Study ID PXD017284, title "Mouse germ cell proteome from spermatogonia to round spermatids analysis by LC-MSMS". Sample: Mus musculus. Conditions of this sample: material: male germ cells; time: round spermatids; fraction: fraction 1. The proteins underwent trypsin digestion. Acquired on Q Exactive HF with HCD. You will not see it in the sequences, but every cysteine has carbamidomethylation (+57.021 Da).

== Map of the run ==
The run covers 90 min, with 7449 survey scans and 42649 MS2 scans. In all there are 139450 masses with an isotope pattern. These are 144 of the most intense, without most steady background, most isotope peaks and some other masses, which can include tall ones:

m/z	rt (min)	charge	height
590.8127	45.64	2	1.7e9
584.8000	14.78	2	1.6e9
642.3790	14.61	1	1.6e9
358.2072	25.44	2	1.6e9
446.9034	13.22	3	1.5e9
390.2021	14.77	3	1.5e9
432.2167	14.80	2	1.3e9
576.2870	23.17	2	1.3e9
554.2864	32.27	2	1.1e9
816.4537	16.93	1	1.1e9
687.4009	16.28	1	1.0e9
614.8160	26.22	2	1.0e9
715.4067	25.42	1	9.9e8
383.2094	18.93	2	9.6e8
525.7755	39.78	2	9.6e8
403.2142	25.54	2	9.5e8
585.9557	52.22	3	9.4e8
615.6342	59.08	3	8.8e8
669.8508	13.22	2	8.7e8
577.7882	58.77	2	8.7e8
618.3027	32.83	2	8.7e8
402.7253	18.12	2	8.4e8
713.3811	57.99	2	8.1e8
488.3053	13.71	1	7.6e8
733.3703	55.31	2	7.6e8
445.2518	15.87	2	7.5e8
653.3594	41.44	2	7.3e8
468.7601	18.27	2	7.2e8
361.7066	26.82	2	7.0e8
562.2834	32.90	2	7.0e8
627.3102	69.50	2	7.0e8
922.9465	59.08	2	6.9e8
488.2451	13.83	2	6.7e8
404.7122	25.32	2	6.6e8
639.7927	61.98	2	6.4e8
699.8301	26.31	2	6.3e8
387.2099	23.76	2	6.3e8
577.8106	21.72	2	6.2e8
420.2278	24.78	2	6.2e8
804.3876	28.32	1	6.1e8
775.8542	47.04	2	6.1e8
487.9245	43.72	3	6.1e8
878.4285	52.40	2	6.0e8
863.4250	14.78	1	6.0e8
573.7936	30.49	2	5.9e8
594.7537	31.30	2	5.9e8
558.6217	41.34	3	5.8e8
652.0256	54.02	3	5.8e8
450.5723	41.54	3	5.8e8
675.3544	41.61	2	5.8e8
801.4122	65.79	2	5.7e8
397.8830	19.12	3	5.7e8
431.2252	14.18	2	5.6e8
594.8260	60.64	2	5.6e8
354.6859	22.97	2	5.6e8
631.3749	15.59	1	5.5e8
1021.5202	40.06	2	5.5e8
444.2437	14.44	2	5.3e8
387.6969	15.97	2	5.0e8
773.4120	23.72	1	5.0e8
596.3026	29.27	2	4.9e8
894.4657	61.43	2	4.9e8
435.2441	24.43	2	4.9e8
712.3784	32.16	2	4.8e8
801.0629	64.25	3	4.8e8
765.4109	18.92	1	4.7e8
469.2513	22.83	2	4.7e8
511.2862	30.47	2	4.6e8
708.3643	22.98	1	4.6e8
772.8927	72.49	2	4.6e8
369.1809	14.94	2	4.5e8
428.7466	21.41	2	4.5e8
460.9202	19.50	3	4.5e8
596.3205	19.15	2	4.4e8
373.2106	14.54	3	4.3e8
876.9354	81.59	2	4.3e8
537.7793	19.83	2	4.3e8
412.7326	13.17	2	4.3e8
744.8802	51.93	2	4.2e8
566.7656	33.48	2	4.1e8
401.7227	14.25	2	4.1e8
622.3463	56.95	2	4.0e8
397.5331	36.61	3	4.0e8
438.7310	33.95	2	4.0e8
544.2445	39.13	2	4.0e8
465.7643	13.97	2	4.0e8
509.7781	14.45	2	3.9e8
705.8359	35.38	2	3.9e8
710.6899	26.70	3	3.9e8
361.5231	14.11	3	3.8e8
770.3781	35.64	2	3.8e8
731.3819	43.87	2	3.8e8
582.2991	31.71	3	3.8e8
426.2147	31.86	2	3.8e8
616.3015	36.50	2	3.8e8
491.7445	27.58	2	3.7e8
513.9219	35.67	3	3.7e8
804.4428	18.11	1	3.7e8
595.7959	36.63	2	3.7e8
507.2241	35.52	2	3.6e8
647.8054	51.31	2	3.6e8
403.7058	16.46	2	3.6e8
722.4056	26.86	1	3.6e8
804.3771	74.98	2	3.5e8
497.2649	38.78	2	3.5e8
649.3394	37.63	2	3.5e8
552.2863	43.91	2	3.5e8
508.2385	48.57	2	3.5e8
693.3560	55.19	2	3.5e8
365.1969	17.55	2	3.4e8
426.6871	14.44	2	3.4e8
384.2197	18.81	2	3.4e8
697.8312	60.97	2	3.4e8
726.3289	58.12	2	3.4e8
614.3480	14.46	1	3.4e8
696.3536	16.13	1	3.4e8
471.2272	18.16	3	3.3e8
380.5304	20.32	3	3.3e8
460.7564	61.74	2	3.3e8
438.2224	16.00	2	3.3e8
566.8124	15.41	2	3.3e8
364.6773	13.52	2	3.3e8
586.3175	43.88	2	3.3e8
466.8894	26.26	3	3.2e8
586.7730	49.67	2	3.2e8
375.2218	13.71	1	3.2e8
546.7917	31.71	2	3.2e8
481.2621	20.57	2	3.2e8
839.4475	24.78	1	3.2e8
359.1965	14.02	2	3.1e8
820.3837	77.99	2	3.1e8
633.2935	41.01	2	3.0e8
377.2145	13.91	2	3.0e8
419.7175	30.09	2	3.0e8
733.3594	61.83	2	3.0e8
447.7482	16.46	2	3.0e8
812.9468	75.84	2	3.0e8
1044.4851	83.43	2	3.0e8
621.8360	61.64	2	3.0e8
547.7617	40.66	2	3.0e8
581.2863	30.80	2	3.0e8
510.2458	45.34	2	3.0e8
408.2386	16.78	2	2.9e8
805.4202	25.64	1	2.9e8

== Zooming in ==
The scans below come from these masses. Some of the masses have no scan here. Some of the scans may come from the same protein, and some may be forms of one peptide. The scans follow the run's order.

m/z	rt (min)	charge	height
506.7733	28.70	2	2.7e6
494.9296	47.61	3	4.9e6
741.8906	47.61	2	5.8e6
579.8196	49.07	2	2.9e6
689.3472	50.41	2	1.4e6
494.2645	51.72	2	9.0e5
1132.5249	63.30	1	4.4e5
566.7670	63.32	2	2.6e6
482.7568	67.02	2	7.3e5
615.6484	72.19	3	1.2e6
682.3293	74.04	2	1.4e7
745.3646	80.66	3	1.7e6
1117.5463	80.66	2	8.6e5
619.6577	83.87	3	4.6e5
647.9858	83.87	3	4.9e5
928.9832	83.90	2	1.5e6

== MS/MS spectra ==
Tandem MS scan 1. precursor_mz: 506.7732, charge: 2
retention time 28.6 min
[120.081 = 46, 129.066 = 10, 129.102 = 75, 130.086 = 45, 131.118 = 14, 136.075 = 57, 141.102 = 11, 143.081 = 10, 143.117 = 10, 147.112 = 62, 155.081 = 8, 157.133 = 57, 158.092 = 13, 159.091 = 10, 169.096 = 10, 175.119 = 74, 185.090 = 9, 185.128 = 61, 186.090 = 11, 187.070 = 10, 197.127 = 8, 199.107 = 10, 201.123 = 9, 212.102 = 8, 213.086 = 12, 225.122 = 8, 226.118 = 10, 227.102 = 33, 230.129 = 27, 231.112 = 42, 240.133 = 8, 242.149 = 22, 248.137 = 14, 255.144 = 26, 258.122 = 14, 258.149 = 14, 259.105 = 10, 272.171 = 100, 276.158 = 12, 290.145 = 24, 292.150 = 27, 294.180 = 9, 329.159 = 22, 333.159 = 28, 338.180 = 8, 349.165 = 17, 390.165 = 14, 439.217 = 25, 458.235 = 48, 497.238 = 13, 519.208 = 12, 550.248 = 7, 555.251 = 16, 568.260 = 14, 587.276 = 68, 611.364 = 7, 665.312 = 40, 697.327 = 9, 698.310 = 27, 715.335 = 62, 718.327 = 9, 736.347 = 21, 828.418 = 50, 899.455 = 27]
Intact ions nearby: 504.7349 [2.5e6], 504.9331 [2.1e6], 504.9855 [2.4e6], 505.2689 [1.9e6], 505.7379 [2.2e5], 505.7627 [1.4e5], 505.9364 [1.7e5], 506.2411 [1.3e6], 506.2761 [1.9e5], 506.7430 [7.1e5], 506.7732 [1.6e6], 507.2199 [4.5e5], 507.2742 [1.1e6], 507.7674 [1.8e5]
Peak annotations: [(272.17, "y2"), (175.12, "y1"), (587.28, "y5"), (715.34, "y6"), (185.13, "b2"), (157.13, "a2"), (828.42, "y7"), (458.24, "y4"), (227.10, "int EP"), (899.46, "y8"), (698.31, "y6-NH3"), (255.14, "y2-NH3"), (242.15, "int LQ"), (349.17, "y6-H2O++"), (158.09, "y1-NH3"), (187.07, "int EG"), (199.11, "int EP-CO"), (697.33, "y6-H2O")]
Candidate sequences:
  LALQEGEPR - firm

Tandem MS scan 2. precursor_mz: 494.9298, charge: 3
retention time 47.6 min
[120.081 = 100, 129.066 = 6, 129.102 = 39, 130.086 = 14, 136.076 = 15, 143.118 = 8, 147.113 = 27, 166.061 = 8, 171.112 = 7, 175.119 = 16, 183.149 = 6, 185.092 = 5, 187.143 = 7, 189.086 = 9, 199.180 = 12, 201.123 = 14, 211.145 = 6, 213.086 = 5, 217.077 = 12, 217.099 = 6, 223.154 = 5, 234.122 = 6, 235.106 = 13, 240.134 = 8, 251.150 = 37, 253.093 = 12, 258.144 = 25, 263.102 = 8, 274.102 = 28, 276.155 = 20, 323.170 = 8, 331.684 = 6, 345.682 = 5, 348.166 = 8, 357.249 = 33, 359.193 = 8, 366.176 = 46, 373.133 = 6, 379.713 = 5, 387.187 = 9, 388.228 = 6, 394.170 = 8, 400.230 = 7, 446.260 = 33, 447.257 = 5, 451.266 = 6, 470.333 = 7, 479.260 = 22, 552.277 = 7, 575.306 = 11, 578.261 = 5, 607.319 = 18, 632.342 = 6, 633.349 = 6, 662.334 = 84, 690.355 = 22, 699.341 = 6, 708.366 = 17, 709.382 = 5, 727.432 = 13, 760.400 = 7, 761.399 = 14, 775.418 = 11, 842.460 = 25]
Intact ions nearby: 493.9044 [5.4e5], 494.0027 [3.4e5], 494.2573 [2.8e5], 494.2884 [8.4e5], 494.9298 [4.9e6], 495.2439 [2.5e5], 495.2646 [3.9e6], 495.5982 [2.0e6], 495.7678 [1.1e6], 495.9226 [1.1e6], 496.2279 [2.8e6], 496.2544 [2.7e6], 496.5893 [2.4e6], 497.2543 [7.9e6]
Peak annotations: [(662.33, "y6"), (366.18, "b3"), (129.10, "y1-H2O"), (251.15, "b2"), (446.26, "y4"), (274.10, "int SEG"), (147.11, "y1"), (258.14, "y2-H2O"), (479.26, "b4"), (690.36, "b6-H2O"), (276.16, "y2"), (607.32, "b5"), (708.37, "b6"), (130.09, "y1-NH3"), (201.12, "int IS"), (253.09, "int HD"), (775.42, "y7"), (575.31, "y5"), (387.19, "int ISEG"), (240.13, "b4++"), (348.17, "b3-H2O"), (143.12, "int GL-CO"), (171.11, "int GL"), (451.27, "a4"), (345.68, "b6-H2O++"), (223.15, "a2")]
Candidate sequences:
  LHDLQTISEGLEK - firm

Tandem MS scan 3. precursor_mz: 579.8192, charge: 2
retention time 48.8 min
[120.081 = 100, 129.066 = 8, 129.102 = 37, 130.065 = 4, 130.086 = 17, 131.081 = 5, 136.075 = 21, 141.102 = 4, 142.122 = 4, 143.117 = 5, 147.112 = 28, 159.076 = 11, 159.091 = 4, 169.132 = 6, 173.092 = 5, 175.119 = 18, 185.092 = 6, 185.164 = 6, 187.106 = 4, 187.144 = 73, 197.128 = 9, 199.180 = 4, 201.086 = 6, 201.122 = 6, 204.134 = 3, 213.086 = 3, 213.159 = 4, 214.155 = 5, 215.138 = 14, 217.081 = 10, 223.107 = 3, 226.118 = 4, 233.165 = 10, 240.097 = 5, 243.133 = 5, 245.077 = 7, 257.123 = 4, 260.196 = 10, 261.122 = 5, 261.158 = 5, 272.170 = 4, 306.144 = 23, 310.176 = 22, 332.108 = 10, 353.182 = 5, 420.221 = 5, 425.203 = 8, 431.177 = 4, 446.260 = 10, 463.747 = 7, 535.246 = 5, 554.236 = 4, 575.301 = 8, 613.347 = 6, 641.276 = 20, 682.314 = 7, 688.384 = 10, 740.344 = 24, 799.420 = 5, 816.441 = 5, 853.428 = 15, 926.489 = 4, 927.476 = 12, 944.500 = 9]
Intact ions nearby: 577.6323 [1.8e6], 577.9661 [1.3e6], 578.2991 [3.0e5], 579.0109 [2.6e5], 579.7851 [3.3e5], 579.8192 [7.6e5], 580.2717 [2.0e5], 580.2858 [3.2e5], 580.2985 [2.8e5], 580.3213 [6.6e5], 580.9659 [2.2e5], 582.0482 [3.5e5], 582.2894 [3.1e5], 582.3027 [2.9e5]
Peak annotations: [(187.14, "a2"), (129.10, "y1-H2O"), (147.11, "y1"), (130.09, "y1-NH3"), (215.14, "b2"), (927.48, "y8-NH3"), (446.26, "y4"), (688.38, "y6"), (260.20, "y2"), (944.50, "y8"), (197.13, "b2-H2O"), (575.30, "y5"), (463.75, "y8-H2O++"), (799.42, "y7-NH3"), (816.44, "y7"), (926.49, "y8-H2O")]
Candidate sequences:
  TIQQLEGEIK - firm

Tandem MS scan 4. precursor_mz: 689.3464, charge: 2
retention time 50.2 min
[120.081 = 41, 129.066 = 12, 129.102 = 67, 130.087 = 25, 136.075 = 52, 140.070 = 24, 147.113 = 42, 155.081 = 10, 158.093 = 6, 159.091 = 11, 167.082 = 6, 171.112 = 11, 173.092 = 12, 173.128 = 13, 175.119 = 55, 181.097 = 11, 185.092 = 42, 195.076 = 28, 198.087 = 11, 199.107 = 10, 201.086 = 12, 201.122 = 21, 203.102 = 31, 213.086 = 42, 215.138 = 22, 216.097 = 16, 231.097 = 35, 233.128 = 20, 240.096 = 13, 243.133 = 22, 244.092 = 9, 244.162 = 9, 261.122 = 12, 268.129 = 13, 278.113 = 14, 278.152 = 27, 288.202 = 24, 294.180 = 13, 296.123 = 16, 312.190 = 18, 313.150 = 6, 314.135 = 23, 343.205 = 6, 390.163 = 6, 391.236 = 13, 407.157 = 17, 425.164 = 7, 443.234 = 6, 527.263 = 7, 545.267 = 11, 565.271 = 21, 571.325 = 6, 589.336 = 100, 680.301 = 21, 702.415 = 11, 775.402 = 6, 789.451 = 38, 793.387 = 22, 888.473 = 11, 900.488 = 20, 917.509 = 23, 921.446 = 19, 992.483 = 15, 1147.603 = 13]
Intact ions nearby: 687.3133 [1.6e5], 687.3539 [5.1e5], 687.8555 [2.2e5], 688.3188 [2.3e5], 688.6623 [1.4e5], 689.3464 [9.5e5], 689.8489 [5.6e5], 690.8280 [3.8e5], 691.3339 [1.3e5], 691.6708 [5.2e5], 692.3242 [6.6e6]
Peak annotations: [(589.34, "y5"), (129.10, "y1-H2O"), (147.11, "y1"), (213.09, "b2-H2O"), (789.45, "y7"), (231.10, "b2"), (203.10, "a2"), (278.15, "y2"), (130.09, "y1-NH3"), (917.51, "y8"), (314.14, "b3-H2O"), (900.49, "y8-NH3"), (312.19, "int LPT"), (294.18, "int LPT-H2O"), (391.24, "y3"), (1147.60, "y10"), (702.42, "y6"), (443.23, "int PTLM"), (571.33, "y5-H2O")]
Candidate sequences:
  ETTEQSLPTLMK - firm

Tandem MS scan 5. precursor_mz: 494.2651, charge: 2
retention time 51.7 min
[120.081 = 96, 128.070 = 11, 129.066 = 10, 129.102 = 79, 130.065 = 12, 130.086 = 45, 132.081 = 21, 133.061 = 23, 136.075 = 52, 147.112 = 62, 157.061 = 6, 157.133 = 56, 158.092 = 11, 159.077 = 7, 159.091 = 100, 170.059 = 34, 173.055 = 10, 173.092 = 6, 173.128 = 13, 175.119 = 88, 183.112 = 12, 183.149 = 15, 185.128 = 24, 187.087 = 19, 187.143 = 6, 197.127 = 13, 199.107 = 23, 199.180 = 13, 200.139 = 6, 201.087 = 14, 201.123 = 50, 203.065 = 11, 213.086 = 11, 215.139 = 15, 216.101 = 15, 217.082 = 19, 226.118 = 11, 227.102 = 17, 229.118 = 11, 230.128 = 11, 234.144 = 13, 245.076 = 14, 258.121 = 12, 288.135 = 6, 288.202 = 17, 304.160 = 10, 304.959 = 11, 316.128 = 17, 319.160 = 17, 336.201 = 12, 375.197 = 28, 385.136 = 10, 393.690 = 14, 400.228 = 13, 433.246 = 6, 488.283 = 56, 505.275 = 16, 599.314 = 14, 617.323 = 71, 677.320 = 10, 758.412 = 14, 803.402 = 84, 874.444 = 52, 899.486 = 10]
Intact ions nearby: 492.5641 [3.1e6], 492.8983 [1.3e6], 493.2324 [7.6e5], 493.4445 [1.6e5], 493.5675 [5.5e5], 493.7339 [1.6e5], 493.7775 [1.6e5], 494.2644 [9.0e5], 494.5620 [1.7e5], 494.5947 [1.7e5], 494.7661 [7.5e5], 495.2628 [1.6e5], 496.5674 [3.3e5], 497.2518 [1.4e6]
Peak annotations: [(159.09, "W immonium"), (175.12, "y1"), (803.40, "y6"), (617.32, "y5"), (488.28, "y4"), (157.13, "a2"), (874.44, "y7"), (375.20, "y3"), (185.13, "b2"), (599.31, "y5-H2O"), (393.69, "y6-NH3++"), (158.09, "y1-NH3"), (304.16, "y2")]
Candidate sequences:
  IAWEIAER - firm

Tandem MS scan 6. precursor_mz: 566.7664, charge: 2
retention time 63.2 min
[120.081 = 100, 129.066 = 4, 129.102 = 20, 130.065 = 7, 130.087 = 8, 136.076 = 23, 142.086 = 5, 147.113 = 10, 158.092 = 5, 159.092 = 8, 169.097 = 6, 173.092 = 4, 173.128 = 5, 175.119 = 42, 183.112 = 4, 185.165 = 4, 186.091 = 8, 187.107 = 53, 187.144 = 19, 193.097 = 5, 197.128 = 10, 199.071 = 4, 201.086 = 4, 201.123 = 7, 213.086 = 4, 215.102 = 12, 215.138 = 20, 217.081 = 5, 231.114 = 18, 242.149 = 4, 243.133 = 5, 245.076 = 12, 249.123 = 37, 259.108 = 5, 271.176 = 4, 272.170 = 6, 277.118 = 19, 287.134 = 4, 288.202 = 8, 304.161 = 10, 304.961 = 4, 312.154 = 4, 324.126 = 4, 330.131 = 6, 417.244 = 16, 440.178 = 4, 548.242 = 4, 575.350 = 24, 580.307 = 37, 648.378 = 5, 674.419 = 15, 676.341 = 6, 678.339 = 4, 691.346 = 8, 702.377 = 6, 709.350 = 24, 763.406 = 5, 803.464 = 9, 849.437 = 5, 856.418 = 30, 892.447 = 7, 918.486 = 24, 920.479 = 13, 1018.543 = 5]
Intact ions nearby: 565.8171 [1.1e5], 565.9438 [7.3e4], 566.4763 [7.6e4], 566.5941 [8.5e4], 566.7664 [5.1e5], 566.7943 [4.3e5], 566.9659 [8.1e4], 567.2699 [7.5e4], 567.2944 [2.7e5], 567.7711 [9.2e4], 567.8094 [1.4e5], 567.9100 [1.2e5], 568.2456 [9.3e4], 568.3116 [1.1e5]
Peak annotations: [(120.08, "F immonium"), (175.12, "y1"), (249.12, "a2"), (580.31, "y4"), (856.42, "y6"), (709.35, "y5"), (136.08, "Y immonium"), (215.14, "int IE-CO"), (277.12, "b2"), (417.24, "y3"), (304.16, "y2"), (158.09, "y1-NH3"), (243.13, "int IE"), (259.11, "b2-H2O"), (287.13, "y2-NH3"), (440.18, "int FEY")]
Candidate sequences:
  EFFEYIER - firm

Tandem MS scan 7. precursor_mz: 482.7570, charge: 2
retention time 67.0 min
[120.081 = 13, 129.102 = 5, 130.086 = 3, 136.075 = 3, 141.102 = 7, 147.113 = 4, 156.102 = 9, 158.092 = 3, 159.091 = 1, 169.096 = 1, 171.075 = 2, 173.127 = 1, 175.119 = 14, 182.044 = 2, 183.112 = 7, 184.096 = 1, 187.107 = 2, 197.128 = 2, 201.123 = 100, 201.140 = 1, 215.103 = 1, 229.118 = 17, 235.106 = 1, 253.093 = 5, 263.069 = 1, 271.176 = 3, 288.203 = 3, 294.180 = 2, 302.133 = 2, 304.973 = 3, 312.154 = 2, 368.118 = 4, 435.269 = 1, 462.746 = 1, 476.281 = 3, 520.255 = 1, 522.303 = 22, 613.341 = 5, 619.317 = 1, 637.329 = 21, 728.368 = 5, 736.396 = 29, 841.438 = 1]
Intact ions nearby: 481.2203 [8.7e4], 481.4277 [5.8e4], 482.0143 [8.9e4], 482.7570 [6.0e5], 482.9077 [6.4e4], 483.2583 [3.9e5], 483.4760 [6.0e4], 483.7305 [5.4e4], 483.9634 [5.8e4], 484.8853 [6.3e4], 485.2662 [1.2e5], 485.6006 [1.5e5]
Peak annotations: [(201.12, "a2"), (736.40, "y6"), (522.30, "y4"), (637.33, "y5"), (229.12, "b2"), (175.12, "y1"), (120.08, "F immonium"), (271.18, "y2-NH3"), (288.20, "y2"), (158.09, "y1-NH3"), (187.11, "int VD-CO"), (302.13, "int VDS"), (235.11, "int SF"), (215.10, "int VD"), (435.27, "y3"), (619.32, "y5-H2O")]
Candidate sequences:
  DIVDSFIR - firm

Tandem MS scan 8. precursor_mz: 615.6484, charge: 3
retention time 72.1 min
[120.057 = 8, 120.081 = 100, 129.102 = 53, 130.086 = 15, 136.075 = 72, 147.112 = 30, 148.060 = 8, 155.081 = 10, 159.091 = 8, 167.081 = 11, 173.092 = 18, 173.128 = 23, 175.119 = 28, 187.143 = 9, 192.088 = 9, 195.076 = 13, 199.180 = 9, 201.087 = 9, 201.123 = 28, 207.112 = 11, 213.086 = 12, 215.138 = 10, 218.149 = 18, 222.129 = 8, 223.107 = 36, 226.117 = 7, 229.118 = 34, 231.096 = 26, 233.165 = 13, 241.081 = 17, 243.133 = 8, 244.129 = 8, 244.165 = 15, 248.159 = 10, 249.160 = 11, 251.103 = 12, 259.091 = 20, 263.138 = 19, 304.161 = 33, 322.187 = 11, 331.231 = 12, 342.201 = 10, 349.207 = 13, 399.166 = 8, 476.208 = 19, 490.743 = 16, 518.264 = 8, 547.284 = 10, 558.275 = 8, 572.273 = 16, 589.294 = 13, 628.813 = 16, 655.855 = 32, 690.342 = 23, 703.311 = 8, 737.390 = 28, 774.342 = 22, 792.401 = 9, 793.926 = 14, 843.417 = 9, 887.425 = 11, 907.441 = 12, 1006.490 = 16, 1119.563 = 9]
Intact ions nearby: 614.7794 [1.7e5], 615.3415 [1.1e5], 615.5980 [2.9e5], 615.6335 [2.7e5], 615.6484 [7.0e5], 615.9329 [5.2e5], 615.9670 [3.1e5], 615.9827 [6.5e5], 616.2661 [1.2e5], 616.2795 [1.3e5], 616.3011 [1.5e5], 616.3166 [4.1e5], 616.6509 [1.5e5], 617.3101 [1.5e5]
Peak annotations: [(136.08, "Y immonium"), (129.10, "y1-H2O"), (655.86, "y11++"), (147.11, "y1"), (201.12, "y2-NH3"), (737.39, "y12++"), (231.10, "a2"), (259.09, "b2"), (218.15, "y2"), (241.08, "b2-H2O"), (1006.49, "b8"), (130.09, "y1-NH3"), (793.93, "y13++"), (331.23, "y3"), (322.19, "int HLA"), (547.28, "y9-NH3++")]
Candidate sequences:
  EELYSLRDEIEHLAK - firm

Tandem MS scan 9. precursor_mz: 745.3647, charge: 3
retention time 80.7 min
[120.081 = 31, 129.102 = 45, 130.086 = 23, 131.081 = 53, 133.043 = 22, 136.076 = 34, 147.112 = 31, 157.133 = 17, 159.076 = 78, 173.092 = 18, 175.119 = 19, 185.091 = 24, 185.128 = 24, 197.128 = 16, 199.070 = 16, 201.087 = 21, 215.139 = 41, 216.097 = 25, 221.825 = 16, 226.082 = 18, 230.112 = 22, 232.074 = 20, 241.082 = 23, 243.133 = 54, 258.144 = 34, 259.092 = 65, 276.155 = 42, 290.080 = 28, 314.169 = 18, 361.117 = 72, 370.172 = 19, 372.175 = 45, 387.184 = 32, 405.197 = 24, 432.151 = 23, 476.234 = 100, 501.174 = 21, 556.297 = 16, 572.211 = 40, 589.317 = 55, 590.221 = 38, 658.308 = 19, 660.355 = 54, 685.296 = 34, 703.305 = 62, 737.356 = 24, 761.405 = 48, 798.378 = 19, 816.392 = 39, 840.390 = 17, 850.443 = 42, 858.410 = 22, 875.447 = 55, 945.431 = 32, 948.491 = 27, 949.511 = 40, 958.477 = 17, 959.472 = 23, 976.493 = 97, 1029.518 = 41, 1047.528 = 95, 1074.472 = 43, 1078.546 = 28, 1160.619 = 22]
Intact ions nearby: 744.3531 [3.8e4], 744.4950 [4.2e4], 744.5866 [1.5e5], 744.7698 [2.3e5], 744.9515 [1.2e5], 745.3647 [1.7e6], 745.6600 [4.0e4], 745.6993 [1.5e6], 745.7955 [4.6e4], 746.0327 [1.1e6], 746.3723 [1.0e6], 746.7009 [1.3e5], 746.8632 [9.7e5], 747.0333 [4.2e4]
Peak annotations: [(476.23, "y4"), (976.49, "y9"), (1047.53, "y10"), (159.08, "b2"), (361.12, "int ACE"), (259.09, "int EE"), (703.31, "b7"), (589.32, "y5"), (875.45, "y8"), (660.36, "y6"), (243.13, "int LE"), (131.08, "a2"), (761.41, "y7"), (372.18, "int LEE"), (129.10, "y1-H2O"), (1074.47, "b10"), (276.16, "y2"), (1029.52, "y10-H2O"), (215.14, "int LE-CO"), (572.21, "b6-H2O"), (816.39, "b8"), (590.22, "b6"), (258.14, "y2-H2O"), (685.30, "b7-H2O"), (945.43, "b9"), (387.18, "y3-H2O"), (147.11, "y1"), (290.08, "int CE"), (216.10, "int TN"), (405.20, "y3"), (185.13, "int AL"), (959.47, "y9-NH3"), (130.09, "y1-NH3"), (241.08, "int EE-H2O"), (432.15, "int AACE"), (1160.62, "y11"), (133.04, "C(cam) immonium"), (230.11, "b3"), (858.41, "y8-NH3"), (201.09, "int EA"), (501.17, "b5-H2O"), (232.07, "int AC"), (798.38, "b8-H2O"), (173.09, "int AT"), (314.17, "int EAL"), (958.48, "y9-H2O"), (157.13, "int AL-CO")]
Candidate sequences:
  SAACEALLEEIATNTAIAEEK - firm

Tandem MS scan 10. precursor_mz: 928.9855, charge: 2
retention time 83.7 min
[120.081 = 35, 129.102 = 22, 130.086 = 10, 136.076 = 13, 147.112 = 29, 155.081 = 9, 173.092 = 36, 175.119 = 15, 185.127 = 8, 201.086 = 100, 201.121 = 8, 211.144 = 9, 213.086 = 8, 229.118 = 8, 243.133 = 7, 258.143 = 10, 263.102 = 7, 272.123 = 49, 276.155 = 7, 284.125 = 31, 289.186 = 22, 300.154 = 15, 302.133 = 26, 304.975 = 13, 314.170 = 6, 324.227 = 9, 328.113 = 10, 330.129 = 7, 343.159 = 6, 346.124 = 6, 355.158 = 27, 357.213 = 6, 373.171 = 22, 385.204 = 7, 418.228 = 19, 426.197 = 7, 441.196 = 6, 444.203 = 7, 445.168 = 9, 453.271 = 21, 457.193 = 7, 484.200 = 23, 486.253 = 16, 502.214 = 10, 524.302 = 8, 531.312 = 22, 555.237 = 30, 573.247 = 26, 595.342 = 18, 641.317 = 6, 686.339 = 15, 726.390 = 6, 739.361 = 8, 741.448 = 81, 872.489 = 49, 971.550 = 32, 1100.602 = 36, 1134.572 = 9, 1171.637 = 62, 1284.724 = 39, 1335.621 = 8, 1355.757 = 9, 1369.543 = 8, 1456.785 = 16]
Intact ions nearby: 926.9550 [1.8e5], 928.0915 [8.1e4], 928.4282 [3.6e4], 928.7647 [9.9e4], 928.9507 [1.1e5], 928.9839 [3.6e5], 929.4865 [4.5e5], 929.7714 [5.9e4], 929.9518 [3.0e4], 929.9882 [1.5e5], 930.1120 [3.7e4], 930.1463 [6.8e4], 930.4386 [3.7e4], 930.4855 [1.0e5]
Peak annotations: [(201.09, "b2"), (741.45, "y7"), (1171.64, "y11"), (272.12, "b3"), (872.49, "y8"), (1284.72, "y12"), (1100.60, "y10"), (173.09, "a2"), (971.55, "y9"), (284.13, "int AET-H2O"), (555.24, "b6-H2O"), (147.11, "y1"), (573.25, "b6"), (302.13, "int AET"), (484.20, "b5-H2O"), (531.31, "y5"), (289.19, "y3"), (373.17, "int AETA"), (129.10, "y1-H2O"), (453.27, "int PILE"), (418.23, "y4"), (595.34, "int PILEAA"), (300.15, "int AEV"), (686.34, "b7"), (502.21, "b5"), (130.09, "y1-NH3"), (1355.76, "y13"), (324.23, "int PIL"), (211.14, "int PI"), (185.13, "int AL"), (229.12, "int EV"), (739.36, "b8-H2O"), (524.30, "int PILEA"), (201.12, "y2-NH3"), (330.13, "int EAE"), (385.20, "int ALAE"), (243.13, "int LE"), (314.17, "int LAE"), (357.21, "int TALA")]
Candidate sequences:
  AEAETALAEVMPILEAAK - firm

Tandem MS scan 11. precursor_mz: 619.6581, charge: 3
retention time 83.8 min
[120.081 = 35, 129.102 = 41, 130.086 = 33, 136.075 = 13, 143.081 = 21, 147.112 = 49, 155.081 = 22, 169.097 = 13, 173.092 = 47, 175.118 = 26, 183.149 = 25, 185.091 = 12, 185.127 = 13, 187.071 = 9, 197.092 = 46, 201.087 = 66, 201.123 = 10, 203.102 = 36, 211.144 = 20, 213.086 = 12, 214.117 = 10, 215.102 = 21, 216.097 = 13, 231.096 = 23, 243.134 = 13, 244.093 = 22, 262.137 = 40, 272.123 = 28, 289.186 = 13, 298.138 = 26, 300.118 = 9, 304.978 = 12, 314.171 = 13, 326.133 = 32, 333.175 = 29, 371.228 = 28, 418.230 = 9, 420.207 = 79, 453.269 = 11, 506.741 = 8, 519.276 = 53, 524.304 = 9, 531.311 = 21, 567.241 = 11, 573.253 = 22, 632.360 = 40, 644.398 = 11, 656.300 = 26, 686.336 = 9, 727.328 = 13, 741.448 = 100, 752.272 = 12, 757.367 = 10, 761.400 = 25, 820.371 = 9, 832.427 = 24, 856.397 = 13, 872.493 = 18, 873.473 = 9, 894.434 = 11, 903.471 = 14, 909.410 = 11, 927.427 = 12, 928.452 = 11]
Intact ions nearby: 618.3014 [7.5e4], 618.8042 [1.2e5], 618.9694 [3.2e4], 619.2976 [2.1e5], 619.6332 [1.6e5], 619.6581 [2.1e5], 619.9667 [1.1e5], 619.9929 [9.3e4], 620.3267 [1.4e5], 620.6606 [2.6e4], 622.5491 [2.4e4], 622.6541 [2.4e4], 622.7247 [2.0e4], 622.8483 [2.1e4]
The same neutral mass as scan 10, at another charge and at about the same time. The peaks in common include that scan's b6, b7, y1, y3, y4, y5, y7 and y8.
Peak annotations: [(741.45, "y7"), (201.09, "b2"), (147.11, "y1"), (173.09, "a2"), (129.10, "y1-H2O"), (130.09, "y1-NH3"), (272.12, "b3"), (371.23, "y7++"), (573.25, "b6"), (531.31, "y5"), (872.49, "y8"), (289.19, "y3"), (314.17, "int LAE"), (453.27, "int PILE"), (644.40, "y6"), (201.12, "y2-NH3"), (757.37, "b8"), (686.34, "b7"), (418.23, "y4"), (524.30, "int PILEA")]
Candidate sequences:
  AEAETALAEVMPILEAAK - firm

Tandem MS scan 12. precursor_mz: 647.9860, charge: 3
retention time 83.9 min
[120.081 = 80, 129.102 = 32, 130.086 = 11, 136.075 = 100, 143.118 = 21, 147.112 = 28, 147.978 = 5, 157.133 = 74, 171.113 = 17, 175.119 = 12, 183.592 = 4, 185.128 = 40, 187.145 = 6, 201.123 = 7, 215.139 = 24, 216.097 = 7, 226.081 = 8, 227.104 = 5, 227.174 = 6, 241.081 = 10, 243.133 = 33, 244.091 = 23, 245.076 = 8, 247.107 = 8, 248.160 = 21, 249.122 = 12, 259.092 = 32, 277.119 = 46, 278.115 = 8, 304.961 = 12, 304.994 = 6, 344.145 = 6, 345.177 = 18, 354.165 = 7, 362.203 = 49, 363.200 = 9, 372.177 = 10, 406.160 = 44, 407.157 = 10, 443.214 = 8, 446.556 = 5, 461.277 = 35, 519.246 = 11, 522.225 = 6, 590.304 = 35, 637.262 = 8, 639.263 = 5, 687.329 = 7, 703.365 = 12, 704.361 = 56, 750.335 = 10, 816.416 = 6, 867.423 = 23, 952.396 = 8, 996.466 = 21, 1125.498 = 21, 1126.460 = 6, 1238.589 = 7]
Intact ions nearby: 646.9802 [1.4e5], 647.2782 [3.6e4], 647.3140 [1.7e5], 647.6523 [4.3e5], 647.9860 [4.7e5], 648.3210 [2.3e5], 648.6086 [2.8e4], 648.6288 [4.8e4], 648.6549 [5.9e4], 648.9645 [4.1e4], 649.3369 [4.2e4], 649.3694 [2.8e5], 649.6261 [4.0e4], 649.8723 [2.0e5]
Peak annotations: [(136.08, "Y immonium"), (120.08, "F immonium"), (157.13, "a2"), (704.36, "y6"), (362.20, "y3"), (277.12, "int FE"), (406.16, "int FEE"), (185.13, "b2"), (590.30, "y5"), (461.28, "y4"), (243.13, "int EI"), (259.09, "int EE"), (129.10, "y1-H2O"), (147.11, "y1"), (215.14, "int EI-CO"), (244.09, "int NE"), (867.42, "y7"), (996.47, "y8"), (248.16, "y2"), (1125.50, "y9"), (345.18, "y3-NH3"), (703.37, "b6"), (249.12, "int FE-CO"), (519.25, "int LFEE"), (130.09, "y1-NH3"), (241.08, "int EE-H2O"), (372.18, "int EEI"), (407.16, "int EYN"), (278.12, "int YN"), (226.08, "int NE-H2O"), (1238.59, "y10"), (354.17, "int EEI-H2O"), (216.10, "int NT"), (687.33, "y6-NH3"), (227.17, "int IL")]
Candidate sequences:
  ALFEEILEEYNEVNTK picked at isotope +1 - firm

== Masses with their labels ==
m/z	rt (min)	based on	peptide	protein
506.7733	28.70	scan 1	LALQEGEPR	Dnah10
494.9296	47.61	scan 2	LHDLQTISEGLEK	Dnah10
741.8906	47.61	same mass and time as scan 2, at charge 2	LHDLQTISEGLEK	Dnah10
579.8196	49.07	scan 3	TIQQLEGEIK	Dnah10
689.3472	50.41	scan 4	ETTEQSLPTLMK	Dnah10
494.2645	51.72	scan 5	IAWEIAER	Dnah10
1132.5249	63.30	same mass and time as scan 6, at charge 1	EFFEYIER	Dnah10
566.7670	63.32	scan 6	EFFEYIER	Dnah10
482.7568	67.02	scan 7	DIVDSFIR	Dnah10
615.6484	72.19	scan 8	EELYSLRDEIEHLAK	Dnah10
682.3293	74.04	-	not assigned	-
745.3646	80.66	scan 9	SAACEALLEEIATNTAIAEEK	Dnah10
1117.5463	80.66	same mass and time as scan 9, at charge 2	SAACEALLEEIATNTAIAEEK	Dnah10
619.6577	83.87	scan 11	AEAETALAEVMPILEAAK	Dnah10
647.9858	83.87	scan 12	ALFEEILEEYNEVNTK picked at isotope +1	Dnah10
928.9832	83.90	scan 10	AEAETALAEVMPILEAAK	Dnah10

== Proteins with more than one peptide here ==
- Scans 1, 2, 3, 4, 5, 6, 7, 8, 9, 10, 11 and 12: 11 peptides of Dynein, axonemal, heavy chain 10 (Dnah10, D3YYQ8). These scans cover residues 277-286, 457-464, 748-759, 932-939, 1199-1213, 1657-1669, 1870-1877, 2856-2864, 2877-2892, 3199-3219 and 3242-3259 of its 4591 residues.